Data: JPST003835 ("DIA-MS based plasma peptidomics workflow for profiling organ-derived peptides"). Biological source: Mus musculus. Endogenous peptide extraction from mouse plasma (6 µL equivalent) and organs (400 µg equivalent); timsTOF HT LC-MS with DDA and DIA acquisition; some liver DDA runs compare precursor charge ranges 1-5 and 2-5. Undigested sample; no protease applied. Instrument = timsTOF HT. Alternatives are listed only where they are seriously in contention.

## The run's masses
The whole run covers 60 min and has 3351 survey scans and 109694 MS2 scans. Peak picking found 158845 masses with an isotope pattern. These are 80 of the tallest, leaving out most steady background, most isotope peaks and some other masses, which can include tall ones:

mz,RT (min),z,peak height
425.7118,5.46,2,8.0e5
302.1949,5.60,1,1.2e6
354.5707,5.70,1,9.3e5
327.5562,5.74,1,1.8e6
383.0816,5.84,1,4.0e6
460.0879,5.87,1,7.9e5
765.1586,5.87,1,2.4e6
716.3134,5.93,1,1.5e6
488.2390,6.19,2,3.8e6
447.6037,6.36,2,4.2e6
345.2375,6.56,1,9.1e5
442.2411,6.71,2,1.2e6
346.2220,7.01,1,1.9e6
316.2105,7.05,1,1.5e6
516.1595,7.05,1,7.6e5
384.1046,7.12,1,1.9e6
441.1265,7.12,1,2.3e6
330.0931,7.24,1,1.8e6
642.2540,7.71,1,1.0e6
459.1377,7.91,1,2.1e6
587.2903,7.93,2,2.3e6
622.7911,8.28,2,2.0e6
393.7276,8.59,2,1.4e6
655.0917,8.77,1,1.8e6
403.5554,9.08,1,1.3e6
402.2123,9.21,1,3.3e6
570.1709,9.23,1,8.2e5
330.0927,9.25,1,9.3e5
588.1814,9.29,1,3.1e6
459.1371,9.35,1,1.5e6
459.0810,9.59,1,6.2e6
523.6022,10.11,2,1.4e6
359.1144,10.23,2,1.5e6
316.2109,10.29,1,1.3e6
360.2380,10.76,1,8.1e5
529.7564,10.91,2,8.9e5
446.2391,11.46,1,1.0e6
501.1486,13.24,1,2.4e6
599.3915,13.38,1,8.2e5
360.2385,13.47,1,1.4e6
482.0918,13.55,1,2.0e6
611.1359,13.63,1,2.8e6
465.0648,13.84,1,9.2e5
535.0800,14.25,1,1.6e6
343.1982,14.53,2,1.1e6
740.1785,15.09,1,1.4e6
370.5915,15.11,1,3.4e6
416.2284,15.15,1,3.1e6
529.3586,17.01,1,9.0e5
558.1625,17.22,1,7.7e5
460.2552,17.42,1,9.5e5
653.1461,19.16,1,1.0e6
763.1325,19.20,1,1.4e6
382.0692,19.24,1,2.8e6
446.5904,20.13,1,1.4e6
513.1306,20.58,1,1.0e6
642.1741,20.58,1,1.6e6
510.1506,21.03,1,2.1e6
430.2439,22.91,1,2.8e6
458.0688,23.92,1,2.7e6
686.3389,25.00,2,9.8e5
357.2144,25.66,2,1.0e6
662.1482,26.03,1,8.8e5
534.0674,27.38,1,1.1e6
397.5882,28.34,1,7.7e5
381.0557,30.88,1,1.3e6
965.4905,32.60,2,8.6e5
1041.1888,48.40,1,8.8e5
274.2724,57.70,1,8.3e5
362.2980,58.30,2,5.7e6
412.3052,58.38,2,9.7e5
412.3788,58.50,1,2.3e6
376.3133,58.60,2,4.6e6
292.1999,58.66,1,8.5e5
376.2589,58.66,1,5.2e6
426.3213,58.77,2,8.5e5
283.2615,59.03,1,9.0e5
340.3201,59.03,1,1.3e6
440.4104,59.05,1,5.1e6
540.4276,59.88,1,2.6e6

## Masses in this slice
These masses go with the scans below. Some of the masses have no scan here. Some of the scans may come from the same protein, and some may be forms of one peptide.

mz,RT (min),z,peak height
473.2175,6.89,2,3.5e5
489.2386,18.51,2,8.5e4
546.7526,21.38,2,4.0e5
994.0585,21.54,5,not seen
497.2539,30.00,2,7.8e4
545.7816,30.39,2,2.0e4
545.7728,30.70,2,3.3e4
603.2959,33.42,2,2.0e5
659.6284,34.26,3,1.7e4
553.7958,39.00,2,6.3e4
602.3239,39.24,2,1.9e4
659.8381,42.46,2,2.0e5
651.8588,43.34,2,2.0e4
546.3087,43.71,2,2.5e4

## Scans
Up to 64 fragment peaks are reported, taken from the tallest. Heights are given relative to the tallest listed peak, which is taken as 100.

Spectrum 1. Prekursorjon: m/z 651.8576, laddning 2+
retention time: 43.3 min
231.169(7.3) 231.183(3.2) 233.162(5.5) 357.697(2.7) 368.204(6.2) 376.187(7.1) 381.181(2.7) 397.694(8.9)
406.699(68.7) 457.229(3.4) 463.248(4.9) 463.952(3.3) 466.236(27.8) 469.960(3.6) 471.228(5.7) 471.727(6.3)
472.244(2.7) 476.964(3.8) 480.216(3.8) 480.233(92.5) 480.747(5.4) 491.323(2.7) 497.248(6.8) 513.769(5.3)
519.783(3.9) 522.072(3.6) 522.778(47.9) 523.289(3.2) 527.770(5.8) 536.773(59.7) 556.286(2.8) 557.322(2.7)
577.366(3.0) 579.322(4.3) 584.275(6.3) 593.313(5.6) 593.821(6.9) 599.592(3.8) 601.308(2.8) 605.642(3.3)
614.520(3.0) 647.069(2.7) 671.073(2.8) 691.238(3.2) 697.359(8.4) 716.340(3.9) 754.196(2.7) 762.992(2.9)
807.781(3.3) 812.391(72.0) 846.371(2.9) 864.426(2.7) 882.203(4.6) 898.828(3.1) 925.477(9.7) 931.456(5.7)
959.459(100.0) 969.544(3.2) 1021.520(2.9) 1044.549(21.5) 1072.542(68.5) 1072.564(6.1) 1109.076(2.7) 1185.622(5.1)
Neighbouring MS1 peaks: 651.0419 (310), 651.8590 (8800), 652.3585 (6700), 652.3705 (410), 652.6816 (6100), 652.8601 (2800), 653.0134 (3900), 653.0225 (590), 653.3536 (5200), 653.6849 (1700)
Ranked matches:
  PNRESLDFLLV, firm
What each peak is: 231.169 y2 +LV; 491.323 y4 +FL; 368.204 b3 +PNR; 497.248 b4 +E; 584.275 b5 +S; 697.359 b6 +L; 812.391 b7 +D; 406.699 b7 2+; 959.459 b8 +F; 480.233 b8 2+; 1072.542 b9 +L; 536.773 b9 2+; 1185.622 b10 +L; 593.313 b10 2+; 480.216 b4-NH3; 397.694 b7-H2O 2+; 471.228 b8-H2O 2+; 527.770 b9-H2O 2+; 556.286 a5; 1044.549 a9; 376.187 int LDF; 471.727 b8-H2O 2+ iso1

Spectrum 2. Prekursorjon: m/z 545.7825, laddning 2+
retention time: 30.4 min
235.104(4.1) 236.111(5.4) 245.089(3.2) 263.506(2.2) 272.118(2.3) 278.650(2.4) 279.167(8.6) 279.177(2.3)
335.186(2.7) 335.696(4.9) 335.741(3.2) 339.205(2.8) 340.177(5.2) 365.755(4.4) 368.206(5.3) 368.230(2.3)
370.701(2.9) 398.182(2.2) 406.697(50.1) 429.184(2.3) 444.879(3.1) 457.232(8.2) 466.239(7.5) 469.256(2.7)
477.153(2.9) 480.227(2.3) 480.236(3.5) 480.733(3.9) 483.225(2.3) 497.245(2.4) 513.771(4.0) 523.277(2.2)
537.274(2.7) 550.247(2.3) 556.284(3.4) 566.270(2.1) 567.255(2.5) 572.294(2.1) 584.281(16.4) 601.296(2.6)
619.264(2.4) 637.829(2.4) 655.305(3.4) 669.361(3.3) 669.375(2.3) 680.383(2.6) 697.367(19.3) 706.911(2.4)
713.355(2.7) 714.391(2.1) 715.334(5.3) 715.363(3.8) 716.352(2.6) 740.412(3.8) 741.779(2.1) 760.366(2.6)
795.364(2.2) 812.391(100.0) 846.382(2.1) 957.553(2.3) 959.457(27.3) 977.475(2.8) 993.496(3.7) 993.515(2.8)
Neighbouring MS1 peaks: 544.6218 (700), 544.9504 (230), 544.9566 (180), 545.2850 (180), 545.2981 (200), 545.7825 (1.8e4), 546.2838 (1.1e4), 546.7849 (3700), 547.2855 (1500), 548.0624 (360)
Compared with scan 1, this peptide measures about 212.15 Da lighter. The peaks in common include scan 1's b3, b4, b5, b6, b7, b7 2+, b8 and b8 2+. Moved by the same mass: that scan's y4 to 279.167 (y2 here).
Ranked matches:
  PNRESLDFL, firm
What each peak is: 279.167 y2 +FL; 993.496 y8; 368.206 b3 +PNR; 497.245 b4 +E; 584.281 b5 +S; 697.367 b6 +L; 812.391 b7 +D; 406.697 b7 2+; 959.457 b8 +F; 480.236 b8 2+; 480.227 b4-NH3; 566.270 b5-H2O; 567.255 b5-NH3; 340.177 b6-H2O 2+; 795.364 b7-NH3; 398.182 b7-NH3 2+; 556.284 a5; 537.274 precursor-NH3 2+; 480.733 b8 2+ iso1

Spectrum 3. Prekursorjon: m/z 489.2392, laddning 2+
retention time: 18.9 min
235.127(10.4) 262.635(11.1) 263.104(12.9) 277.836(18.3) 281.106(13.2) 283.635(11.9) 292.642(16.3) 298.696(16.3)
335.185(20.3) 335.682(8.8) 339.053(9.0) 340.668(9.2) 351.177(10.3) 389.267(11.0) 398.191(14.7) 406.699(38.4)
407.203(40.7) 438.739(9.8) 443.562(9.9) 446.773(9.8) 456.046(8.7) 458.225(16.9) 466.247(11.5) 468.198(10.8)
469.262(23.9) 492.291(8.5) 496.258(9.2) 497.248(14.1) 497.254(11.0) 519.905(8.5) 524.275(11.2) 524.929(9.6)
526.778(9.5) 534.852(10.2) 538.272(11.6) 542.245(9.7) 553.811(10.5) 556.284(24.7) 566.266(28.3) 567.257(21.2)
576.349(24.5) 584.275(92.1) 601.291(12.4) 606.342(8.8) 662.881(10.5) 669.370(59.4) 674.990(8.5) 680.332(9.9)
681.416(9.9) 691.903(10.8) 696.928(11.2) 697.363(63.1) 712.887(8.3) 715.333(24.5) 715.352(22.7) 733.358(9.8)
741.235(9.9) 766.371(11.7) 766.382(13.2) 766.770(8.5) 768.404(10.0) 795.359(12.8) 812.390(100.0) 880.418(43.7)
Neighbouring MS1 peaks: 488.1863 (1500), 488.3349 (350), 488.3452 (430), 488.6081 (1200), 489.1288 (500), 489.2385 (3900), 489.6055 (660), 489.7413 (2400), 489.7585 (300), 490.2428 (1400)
Relative to scan 2, this peptide measures about 113.09 Da lighter. The peaks in common include scan 2's b4, b5, b6, b7 and b7 2+. Moved by the same mass: scan 2's y8 to 880.418 (y7 here).
Ranked matches:
  PNRESLDF, firm
What each peak is: 766.371 y6; 880.418 y7 +N; 497.248 b4; 584.275 b5 +S; 292.642 b5 2+; 697.363 b6 +L; 812.390 b7 +D; 406.699 b7 2+; 263.104 y2-H2O; 351.177 b3-NH3; 566.266 b5-H2O; 567.257 b5-NH3; 283.635 b5-H2O 2+; 680.332 b6-NH3; 340.668 b6-NH3 2+; 795.359 b7-NH3; 398.191 b7-NH3 2+; 556.284 a5; 669.370 a6

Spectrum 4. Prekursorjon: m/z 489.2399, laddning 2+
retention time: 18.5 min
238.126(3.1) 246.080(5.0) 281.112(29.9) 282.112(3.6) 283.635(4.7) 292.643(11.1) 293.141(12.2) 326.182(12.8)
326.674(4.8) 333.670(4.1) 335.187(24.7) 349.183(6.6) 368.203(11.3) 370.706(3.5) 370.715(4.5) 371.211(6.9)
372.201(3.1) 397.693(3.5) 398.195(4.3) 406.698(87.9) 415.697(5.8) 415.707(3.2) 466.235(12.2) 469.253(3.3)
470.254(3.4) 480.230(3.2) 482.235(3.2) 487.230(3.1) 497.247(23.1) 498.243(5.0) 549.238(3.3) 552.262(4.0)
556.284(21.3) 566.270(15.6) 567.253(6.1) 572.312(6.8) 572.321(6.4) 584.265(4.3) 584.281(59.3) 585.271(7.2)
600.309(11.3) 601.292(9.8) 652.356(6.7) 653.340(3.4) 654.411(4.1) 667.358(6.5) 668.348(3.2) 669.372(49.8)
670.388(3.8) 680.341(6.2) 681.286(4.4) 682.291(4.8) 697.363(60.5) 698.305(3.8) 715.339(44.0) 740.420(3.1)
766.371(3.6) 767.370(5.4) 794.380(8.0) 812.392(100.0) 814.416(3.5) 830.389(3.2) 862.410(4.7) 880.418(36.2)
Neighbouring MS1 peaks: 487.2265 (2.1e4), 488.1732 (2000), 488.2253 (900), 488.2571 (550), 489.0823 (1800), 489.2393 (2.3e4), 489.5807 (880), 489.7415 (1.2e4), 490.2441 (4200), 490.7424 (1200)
The same precursor as scan 3 and at about the same time. The peaks in common include scan 3's b4, b5, b5 2+, b6, b7, b7 2+, y6 and y7.
Ranked matches:
  PNRESLDF, firm
What each peak is: 281.112 y2 +DF; 766.371 y6; 880.418 y7 +N; 368.203 b3 +PNR; 497.247 b4 +E; 584.281 b5 +S; 292.643 b5 2+; 697.363 b6 +L; 349.183 b6 2+; 812.392 b7 +D; 406.698 b7 2+; 862.410 y7-H2O; 566.270 b5-H2O; 567.253 b5-NH3; 283.635 b5-H2O 2+; 680.341 b6-NH3; 794.380 b7-H2O; 397.693 b7-H2O 2+; 469.253 a4; 556.284 a5; 669.372 a6; 480.230 precursor-H2O 2+; 487.230 int NRES

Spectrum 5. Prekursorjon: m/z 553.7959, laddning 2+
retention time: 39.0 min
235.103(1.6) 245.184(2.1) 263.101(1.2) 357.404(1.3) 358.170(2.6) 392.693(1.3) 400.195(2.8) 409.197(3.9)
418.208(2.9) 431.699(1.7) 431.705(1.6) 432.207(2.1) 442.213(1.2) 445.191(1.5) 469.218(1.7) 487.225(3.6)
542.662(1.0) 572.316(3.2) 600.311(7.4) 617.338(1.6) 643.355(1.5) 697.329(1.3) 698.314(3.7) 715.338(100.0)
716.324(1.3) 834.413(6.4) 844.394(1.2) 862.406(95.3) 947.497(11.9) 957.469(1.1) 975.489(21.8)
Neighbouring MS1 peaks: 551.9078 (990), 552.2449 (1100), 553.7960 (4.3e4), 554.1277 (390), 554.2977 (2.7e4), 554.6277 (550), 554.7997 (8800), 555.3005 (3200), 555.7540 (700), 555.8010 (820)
Ranked matches:
  NRESLDFLL, firm
What each peak is: 245.184 y2 +LL; 400.195 b3 +NRE; 487.225 b4 +S; 600.311 b5 +L; 715.338 b6 +D; 358.170 b6 2+; 862.406 b7 +F; 431.705 b7 2+; 975.489 b8 +L; 469.218 b4-H2O; 697.329 b6-H2O; 698.314 b6-NH3; 844.394 b7-H2O; 957.469 b8-H2O; 572.316 a5; 834.413 a7; 947.497 a8; 263.101 int DF; 445.191 int ESLD

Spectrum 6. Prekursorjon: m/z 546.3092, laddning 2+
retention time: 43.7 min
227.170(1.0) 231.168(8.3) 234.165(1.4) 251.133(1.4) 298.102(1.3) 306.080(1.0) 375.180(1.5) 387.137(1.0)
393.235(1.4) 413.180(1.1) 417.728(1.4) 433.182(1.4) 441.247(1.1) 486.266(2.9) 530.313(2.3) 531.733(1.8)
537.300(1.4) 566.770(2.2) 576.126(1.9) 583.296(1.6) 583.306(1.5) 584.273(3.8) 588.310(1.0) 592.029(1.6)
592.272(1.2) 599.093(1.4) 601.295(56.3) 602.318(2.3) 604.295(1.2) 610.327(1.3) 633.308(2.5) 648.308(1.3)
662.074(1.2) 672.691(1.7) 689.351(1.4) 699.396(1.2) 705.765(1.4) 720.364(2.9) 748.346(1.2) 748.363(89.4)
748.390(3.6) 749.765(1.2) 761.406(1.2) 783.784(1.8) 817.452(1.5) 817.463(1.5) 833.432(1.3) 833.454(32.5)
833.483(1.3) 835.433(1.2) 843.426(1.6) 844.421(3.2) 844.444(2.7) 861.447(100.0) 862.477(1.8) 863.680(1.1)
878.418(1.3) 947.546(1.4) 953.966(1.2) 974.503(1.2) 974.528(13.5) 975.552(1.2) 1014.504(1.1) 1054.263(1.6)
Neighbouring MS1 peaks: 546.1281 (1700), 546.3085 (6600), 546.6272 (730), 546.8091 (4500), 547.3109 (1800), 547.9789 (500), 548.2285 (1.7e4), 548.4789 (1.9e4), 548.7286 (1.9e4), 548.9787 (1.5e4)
Against scan 1, this peptide measures about 211.10 Da lighter. The peaks in common include scan 1's y2. Moved by the same mass: scan 1's b6 to 486.266 (b4 here), b7 to 601.295 (b5 here), b8 to 748.363 (b6 here), b9 to 861.447 (b7 here), b10 to 974.528 (b8 here).
Ranked matches:
  RESLDFLLV, firm
What each peak is: 231.168 y2 +LV; 486.266 b4; 601.295 b5 +D; 748.363 b6 +F; 861.447 b7 +L; 974.528 b8 +L; 584.273 b5-NH3; 843.426 b7-H2O; 844.421 b7-NH3; 720.364 a6; 833.454 a7; 537.300 precursor-H2O 2+

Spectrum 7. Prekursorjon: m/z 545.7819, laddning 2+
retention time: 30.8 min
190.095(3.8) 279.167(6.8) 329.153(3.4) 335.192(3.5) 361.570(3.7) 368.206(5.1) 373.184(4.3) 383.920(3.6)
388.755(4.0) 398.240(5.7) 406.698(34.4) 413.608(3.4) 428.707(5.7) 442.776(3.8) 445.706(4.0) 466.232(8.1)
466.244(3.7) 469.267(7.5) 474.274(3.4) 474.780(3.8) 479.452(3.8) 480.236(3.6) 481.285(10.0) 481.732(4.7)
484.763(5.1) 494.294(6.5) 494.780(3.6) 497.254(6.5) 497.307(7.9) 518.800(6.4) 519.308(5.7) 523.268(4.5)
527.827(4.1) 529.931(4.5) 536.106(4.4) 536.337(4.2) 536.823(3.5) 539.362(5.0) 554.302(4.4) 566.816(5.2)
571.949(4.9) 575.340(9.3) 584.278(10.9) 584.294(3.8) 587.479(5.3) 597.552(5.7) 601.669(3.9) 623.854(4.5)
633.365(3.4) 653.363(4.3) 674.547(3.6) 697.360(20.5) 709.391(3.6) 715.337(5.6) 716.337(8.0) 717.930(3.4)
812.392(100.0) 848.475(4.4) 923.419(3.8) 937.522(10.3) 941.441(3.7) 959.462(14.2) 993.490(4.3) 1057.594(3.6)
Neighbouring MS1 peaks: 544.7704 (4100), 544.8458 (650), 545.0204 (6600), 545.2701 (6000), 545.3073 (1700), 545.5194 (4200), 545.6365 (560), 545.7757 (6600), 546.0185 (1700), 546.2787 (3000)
The same precursor as scan 2 and at about the same time. Shared peaks include scan 2's b5, b6, b7, b7 2+, b8, b8 2+, y2 and y8.
Ranked matches:
  PNRESLDFL, firm
What each peak is: 279.167 y2 +FL; 993.490 y8; 368.206 b3 +PNR; 497.254 b4 +E; 584.278 b5 +S; 697.360 b6 +L; 812.392 b7 +D; 406.698 b7 2+; 959.462 b8 +F; 480.236 b8 2+; 941.441 b8-H2O; 373.184 int RES

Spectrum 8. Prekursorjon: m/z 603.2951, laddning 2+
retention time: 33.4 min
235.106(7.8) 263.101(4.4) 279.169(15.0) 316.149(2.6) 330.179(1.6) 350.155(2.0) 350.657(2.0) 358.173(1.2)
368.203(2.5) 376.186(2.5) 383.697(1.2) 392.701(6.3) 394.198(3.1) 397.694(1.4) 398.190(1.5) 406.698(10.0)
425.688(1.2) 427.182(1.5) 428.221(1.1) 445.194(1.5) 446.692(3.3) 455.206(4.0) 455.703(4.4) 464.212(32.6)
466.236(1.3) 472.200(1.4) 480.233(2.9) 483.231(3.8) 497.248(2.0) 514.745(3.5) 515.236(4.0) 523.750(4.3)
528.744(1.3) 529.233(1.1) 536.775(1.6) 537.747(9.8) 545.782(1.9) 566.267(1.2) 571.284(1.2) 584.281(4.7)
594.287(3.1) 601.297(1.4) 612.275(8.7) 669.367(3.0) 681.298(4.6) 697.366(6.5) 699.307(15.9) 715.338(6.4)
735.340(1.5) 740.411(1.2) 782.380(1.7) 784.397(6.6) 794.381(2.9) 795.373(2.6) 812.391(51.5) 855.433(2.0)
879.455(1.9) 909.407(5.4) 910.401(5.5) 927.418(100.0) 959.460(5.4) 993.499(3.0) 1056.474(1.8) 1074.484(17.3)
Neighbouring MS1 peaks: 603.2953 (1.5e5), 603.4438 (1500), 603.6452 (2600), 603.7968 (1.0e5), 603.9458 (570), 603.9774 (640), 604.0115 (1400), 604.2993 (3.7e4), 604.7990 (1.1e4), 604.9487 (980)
Compared with scan 2, this peptide measures about 115.03 Da heavier. Shared peaks include scan 2's y2 and y8. Moved by the same mass: that scan's b3 to 483.231 (b4 here), b4 to 612.275 (b5 here), b5 to 699.307 (b6 here), b6 to 812.391 (b7 here), b7 to 927.418 (b8 here).
Ranked matches:
  DPNRESLDFL, firm
What each peak is: 279.169 y2 +FL; 394.198 y3 +D; 879.455 y7; 993.499 y8 +N; 497.248 y8 2+; 545.782 y9 2+ +P; 483.231 b4; 612.275 b5 +E; 699.307 b6 +S; 350.155 b6 2+; 812.391 b7 +L; 406.698 b7 2+; 927.418 b8 +D; 464.212 b8 2+; 1074.484 b9 +F; 537.747 b9 2+; 376.186 y3-H2O; 536.775 y9-H2O 2+; 681.298 b6-H2O; 794.381 b7-H2O; 397.694 b7-H2O 2+; 398.190 b7-NH3 2+; 909.407 b8-H2O; 455.206 b8-H2O 2+; 455.703 b8-NH3 2+; 1056.474 b9-H2O; 528.744 b9-H2O 2+; 529.233 b9-NH3 2+; 584.281 a5; 784.397 a7; 594.287 precursor-H2O 2+; 235.106 int DF-CO; 263.101 int DF; 316.149 int SLD; 368.203 int PNR; 445.194 int ESLD; 697.366 int PNRESL

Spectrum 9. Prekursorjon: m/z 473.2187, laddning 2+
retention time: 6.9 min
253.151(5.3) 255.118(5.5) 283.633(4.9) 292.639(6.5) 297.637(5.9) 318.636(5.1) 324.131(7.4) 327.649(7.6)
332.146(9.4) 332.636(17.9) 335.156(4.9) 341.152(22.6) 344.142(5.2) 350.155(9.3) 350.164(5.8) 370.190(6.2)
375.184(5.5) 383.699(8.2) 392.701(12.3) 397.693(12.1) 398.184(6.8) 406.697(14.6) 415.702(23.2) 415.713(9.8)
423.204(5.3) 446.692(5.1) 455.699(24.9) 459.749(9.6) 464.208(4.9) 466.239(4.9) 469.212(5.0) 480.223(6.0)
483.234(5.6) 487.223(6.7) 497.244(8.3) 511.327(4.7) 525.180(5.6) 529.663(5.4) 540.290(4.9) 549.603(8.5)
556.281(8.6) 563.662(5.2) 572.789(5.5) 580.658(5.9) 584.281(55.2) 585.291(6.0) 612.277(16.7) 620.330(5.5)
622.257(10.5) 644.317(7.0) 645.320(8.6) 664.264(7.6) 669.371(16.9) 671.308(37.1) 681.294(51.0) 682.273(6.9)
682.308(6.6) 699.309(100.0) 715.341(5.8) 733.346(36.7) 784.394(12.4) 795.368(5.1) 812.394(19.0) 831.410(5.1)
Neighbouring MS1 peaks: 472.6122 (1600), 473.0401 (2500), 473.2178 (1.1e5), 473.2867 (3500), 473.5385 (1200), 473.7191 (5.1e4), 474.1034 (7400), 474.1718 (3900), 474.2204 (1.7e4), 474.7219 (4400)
Against scan 8, the neutral mass is about 260.15 Da lighter. Recurring here: scan 8's b4, b5, b6, b6 2+, b7 and b7 2+. Shifted by that mass, divided by the ion's charge: that scan's y8 to 733.346 (y6 here), y9 2+ to 415.702 (y7 2+ here).
Ranked matches:
  DPNRESLD, firm
What each peak is: 733.346 y6; 415.702 y7 2+ +P; 483.234 b4; 612.277 b5 +E; 699.309 b6 +S; 350.155 b6 2+; 812.394 b7 +L; 406.697 b7 2+; 715.341 y6-H2O; 297.637 b5-H2O 2+; 681.294 b6-H2O; 682.273 b6-NH3; 341.152 b6-H2O 2+; 795.368 b7-NH3; 397.693 b7-H2O 2+; 398.184 b7-NH3 2+; 584.281 a5; 671.308 a6; 784.394 a7; 464.208 precursor-H2O 2+; 487.223 int NRES; 497.244 int PNRE

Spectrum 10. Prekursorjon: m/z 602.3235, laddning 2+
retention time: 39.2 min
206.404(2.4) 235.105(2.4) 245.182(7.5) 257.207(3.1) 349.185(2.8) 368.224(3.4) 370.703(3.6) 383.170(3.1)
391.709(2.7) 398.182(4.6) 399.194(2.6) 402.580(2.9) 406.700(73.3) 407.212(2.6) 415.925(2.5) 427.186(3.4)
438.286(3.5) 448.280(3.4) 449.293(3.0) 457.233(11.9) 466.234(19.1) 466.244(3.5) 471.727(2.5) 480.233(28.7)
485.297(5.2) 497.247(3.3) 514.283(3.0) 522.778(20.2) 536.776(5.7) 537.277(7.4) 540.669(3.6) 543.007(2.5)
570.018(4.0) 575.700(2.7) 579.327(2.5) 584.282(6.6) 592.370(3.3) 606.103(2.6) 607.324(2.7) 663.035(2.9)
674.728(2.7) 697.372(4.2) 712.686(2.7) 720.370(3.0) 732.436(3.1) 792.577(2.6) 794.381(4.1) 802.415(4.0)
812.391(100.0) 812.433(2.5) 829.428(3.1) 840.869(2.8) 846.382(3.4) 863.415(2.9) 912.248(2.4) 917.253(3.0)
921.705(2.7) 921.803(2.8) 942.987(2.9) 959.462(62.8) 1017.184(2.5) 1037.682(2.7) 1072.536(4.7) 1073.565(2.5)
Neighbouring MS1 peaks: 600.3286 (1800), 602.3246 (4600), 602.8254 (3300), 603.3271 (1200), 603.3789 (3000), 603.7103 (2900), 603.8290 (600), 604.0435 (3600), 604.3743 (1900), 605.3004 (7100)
Compared with scan 5, the neutral mass is about 97.06 Da heavier. Shifted by that mass, divided by the ion's charge: scan 5's b3 to 497.247 (b4 here), b4 to 584.282 (b5 here), b6 to 812.391 (b7 here), b6 2+ to 406.700 (b7 2+ here), b7 to 959.462 (b8 here).
Ranked matches:
  PNRESLDFLL, firm
What each peak is: 497.247 b4; 584.282 b5 +S; 349.185 b6 2+ +L; 812.391 b7 +D; 406.700 b7 2+; 959.462 b8 +F; 480.233 b8 2+; 1072.536 b9 +L; 536.776 b9 2+; 794.381 b7-H2O; 398.182 b7-NH3 2+; 537.277 b9 2+ iso1

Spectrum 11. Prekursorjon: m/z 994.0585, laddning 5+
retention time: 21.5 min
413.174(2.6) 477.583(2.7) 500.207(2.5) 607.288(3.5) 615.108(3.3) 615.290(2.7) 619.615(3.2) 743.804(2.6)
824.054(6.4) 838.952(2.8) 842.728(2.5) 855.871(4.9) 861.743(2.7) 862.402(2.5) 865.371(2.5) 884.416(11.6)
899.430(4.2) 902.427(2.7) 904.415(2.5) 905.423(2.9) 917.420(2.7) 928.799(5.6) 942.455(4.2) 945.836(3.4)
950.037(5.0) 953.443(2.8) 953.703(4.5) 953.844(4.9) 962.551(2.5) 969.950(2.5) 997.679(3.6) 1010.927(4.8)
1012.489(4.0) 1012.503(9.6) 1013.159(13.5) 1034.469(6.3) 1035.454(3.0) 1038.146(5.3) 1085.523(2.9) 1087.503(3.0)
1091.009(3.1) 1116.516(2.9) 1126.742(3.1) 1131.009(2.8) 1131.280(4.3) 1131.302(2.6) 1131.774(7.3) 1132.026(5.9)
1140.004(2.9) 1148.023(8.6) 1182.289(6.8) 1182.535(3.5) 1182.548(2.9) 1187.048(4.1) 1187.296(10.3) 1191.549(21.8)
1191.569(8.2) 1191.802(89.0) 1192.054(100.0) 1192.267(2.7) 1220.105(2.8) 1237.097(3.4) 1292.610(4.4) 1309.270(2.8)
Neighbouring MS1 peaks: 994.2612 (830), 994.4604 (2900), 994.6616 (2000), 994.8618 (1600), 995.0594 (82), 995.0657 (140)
Ranked matches: unidentified

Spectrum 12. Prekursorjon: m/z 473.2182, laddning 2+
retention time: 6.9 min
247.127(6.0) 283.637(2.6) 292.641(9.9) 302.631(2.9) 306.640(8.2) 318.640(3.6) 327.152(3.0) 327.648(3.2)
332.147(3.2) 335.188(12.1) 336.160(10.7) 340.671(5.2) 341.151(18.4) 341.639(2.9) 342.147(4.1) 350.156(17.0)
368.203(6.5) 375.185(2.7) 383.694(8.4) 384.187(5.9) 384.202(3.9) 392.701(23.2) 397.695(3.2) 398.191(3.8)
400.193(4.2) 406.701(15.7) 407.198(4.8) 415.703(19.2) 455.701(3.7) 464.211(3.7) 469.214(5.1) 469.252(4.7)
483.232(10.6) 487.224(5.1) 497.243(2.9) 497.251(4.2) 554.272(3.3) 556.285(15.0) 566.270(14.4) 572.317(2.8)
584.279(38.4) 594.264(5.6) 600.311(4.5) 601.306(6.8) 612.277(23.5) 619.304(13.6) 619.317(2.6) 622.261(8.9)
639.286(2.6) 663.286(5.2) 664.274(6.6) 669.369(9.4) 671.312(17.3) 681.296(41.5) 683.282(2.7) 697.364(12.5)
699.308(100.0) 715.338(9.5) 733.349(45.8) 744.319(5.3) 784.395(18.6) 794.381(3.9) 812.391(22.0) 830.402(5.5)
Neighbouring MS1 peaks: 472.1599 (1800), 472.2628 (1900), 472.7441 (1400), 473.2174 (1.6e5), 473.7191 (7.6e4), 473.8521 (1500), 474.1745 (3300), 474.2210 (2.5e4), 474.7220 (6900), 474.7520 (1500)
Same precursor as scan 9 and at about the same time. Shared peaks include that scan's b4, b5, b6, b6 2+, b7, b7 2+, y6 and y7 2+.
Ranked matches:
  DPNRESLD, firm
What each peak is: 247.127 y2 +LD; 619.304 y5 +RES; 733.349 y6 +N; 830.402 y7 +P; 415.703 y7 2+; 483.232 b4; 612.277 b5 +E; 306.640 b5 2+; 699.308 b6 +S; 350.156 b6 2+; 812.391 b7 +L; 406.701 b7 2+; 601.306 y5-H2O; 715.338 y6-H2O; 407.198 y7-NH3 2+; 594.264 b5-H2O; 681.296 b6-H2O; 341.151 b6-H2O 2+; 341.639 b6-NH3 2+; 794.381 b7-H2O; 397.695 b7-H2O 2+; 398.191 b7-NH3 2+; 584.279 a5; 671.312 a6; 784.395 a7; 464.211 precursor-H2O 2+; 368.203 int PNR; 400.193 int NRE; 487.224 int NRES; 497.251 int PNRE; 697.364 int PNRESL

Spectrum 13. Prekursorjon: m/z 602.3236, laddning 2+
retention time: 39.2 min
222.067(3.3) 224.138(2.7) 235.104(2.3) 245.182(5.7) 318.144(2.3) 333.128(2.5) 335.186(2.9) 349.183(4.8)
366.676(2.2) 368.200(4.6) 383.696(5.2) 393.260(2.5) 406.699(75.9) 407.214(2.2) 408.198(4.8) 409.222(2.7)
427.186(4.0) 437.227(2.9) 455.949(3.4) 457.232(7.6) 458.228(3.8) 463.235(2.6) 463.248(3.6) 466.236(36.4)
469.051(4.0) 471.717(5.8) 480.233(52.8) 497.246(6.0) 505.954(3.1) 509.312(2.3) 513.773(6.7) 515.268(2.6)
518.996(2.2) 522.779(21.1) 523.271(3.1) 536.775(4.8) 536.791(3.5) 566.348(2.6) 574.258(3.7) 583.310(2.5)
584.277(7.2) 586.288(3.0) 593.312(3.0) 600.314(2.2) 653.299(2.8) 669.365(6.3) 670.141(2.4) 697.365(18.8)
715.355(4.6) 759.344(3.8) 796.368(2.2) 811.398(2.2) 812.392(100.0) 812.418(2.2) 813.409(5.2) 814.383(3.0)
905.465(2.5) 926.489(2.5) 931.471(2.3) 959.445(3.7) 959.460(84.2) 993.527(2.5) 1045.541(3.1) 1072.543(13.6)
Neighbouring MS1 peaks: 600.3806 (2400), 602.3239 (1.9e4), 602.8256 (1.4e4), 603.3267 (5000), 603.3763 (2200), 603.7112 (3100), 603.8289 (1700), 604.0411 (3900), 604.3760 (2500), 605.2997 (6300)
The same precursor as scan 10 and at about the same time. Recurring here: scan 10's b5, b6 2+, b7, b7 2+, b8, b8 2+, b9 and b9 2+.
Ranked matches:
  PNRESLDFLL, firm
What each peak is: 245.182 y2 +LL; 368.200 b3 +PNR; 497.246 b4 +E; 584.277 b5 +S; 697.365 b6 +L; 349.183 b6 2+; 812.392 b7 +D; 406.699 b7 2+; 959.460 b8 +F; 480.233 b8 2+; 1072.543 b9 +L; 536.775 b9 2+; 471.717 b8-NH3 2+; 669.365 a6; 593.312 precursor-H2O 2+

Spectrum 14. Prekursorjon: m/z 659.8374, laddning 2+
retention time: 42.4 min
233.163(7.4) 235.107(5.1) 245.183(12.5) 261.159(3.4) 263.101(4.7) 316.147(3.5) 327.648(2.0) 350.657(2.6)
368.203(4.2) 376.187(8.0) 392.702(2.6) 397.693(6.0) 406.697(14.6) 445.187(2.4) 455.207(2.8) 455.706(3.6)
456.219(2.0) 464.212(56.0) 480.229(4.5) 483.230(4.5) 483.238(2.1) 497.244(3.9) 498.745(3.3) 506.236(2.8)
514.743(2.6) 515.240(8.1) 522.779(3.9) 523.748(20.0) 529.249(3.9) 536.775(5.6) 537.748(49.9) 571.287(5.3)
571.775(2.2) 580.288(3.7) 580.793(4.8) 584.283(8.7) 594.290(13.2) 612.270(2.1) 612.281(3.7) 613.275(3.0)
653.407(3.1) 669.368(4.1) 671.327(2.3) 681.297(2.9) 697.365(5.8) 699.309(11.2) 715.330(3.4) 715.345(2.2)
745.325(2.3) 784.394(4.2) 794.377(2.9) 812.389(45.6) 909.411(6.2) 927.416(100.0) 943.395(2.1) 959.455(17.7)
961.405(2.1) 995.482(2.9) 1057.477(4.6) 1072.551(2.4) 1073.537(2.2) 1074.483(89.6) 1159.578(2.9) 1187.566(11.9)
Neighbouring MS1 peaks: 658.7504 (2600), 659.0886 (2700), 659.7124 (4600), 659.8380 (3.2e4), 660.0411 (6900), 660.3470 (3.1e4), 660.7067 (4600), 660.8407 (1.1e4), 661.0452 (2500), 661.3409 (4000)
Relative to scan 8, the neutral mass is about 113.08 Da heavier. Shared peaks include scan 8's b5, b6, b7, b7 2+, b8, b8 2+, b9 and b9 2+.
Ranked matches:
  DPNRESLDFLL, firm
What each peak is: 245.183 y2 +LL; 483.230 b4; 612.270 b5 +E; 699.309 b6 +S; 812.389 b7 +L; 406.697 b7 2+; 927.416 b8 +D; 464.212 b8 2+; 1074.483 b9 +F; 537.748 b9 2+; 1187.566 b10 +L; 594.290 b10 2+; 681.297 b6-H2O; 794.377 b7-H2O; 397.693 b7-H2O 2+; 909.411 b8-H2O; 455.207 b8-H2O 2+; 784.394 a7; 1159.578 a10; 233.163 int FL-CO; 235.107 int DF-CO; 261.159 int FL; 263.101 int DF; 368.203 int PNR; 376.187 int LDF; 497.244 int PNRE; 697.365 int PNRESL

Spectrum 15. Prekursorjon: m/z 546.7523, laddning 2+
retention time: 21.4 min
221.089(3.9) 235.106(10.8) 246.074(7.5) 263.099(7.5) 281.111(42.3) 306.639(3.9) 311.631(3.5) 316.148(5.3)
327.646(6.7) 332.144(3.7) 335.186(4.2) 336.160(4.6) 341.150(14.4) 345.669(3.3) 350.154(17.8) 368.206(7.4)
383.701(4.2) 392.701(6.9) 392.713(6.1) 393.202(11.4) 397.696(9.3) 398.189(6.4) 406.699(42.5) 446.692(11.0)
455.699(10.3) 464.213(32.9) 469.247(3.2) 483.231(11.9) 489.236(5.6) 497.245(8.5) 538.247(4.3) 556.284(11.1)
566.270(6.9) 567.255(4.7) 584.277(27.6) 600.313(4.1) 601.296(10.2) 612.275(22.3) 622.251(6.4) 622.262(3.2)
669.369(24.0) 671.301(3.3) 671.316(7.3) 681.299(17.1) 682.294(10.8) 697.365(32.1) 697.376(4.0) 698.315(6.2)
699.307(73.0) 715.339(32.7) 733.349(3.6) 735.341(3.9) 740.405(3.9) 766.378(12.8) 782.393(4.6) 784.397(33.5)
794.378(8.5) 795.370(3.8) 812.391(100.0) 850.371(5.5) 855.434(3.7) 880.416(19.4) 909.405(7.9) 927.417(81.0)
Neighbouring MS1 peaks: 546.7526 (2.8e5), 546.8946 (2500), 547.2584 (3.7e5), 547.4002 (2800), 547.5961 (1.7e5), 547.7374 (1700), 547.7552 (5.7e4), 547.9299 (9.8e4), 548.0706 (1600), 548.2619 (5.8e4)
Compared with scan 8, this peptide measures about 113.09 Da lighter. The peaks in common include that scan's b4, b5, b6, b6 2+, b7, b7 2+, b8 and b8 2+. Moved by the same mass, divided by the ion's charge: scan 8's y3 to 281.111 (y2 here), y7 to 766.378 (y6 here), y8 to 880.416 (y7 here), y9 2+ to 489.236 (y8 2+ here).
Ranked matches:
  DPNRESLDF, firm
What each peak is: 281.111 y2 +DF; 766.378 y6; 880.416 y7 +N; 489.236 y8 2+ +P; 483.231 b4; 612.275 b5 +E; 306.639 b5 2+; 699.307 b6 +S; 350.154 b6 2+; 812.391 b7 +L; 406.699 b7 2+; 927.417 b8 +D; 464.213 b8 2+; 263.099 y2-H2O; 681.299 b6-H2O; 341.150 b6-H2O 2+; 794.378 b7-H2O; 795.370 b7-NH3; 397.696 b7-H2O 2+; 398.189 b7-NH3 2+; 909.405 b8-H2O; 455.699 b8-NH3 2+; 584.277 a5; 671.316 a6; 784.397 a7; 538.247 precursor-NH3 2+; 316.148 int SLD; 368.206 int PNR; 497.245 int PNRE; 697.365 int PNRESL

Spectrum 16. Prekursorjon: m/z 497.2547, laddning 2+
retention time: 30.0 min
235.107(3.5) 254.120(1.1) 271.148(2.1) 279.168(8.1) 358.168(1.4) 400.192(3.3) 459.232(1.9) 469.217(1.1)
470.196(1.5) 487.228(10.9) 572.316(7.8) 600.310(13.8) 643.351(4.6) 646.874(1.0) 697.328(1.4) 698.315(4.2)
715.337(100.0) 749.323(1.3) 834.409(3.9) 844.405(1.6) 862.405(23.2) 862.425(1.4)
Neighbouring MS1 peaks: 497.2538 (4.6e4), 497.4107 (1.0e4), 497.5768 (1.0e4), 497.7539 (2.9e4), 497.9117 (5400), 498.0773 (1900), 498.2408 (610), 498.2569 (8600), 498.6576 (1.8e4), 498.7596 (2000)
Against scan 7, the neutral mass is about 97.05 Da lighter. The peaks in common include scan 7's y2. Moved by the same mass: that scan's b3 to 271.148 (b2 here), b4 to 400.192 (b3 here), b5 to 487.228 (b4 here), b6 to 600.310 (b5 here), b7 to 715.337 (b6 here).
Ranked matches:
  NRESLDFL, firm
What each peak is: 279.168 y2 +FL; 271.148 b2 +NR; 400.192 b3 +E; 487.228 b4 +S; 600.310 b5 +L; 715.337 b6 +D; 358.168 b6 2+; 862.405 b7 +F; 862.425 y7-NH3; 254.120 b2-NH3; 469.217 b4-H2O; 470.196 b4-NH3; 697.328 b6-H2O; 698.315 b6-NH3; 844.405 b7-H2O; 459.232 a4; 572.316 a5; 834.409 a7

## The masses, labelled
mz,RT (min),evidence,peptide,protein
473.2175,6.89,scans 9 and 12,DPNRESLD,Iapp
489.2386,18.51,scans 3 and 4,PNRESLDF,Iapp
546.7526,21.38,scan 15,DPNRESLDF,Iapp
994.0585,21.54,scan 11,not assigned,-
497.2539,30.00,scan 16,NRESLDFL,Iapp
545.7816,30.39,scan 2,PNRESLDFL,Iapp
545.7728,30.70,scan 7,PNRESLDFL,Iapp
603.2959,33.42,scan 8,DPNRESLDFL,Iapp
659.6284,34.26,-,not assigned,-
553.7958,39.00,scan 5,NRESLDFLL,Iapp
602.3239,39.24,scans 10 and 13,PNRESLDFLL,Iapp
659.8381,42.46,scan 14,DPNRESLDFLL,Iapp
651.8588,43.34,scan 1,PNRESLDFLLV,Iapp
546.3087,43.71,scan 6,RESLDFLLV,Iapp

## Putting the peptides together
- Scans 1, 2, 3, 4, 5, 6, 7, 8, 9, 10, 12, 13, 14, 15 and 16: 11 peptides of Islet amyloid polypeptide (Iapp, P12968). These scans cover residues 82-93 of its 93 residues.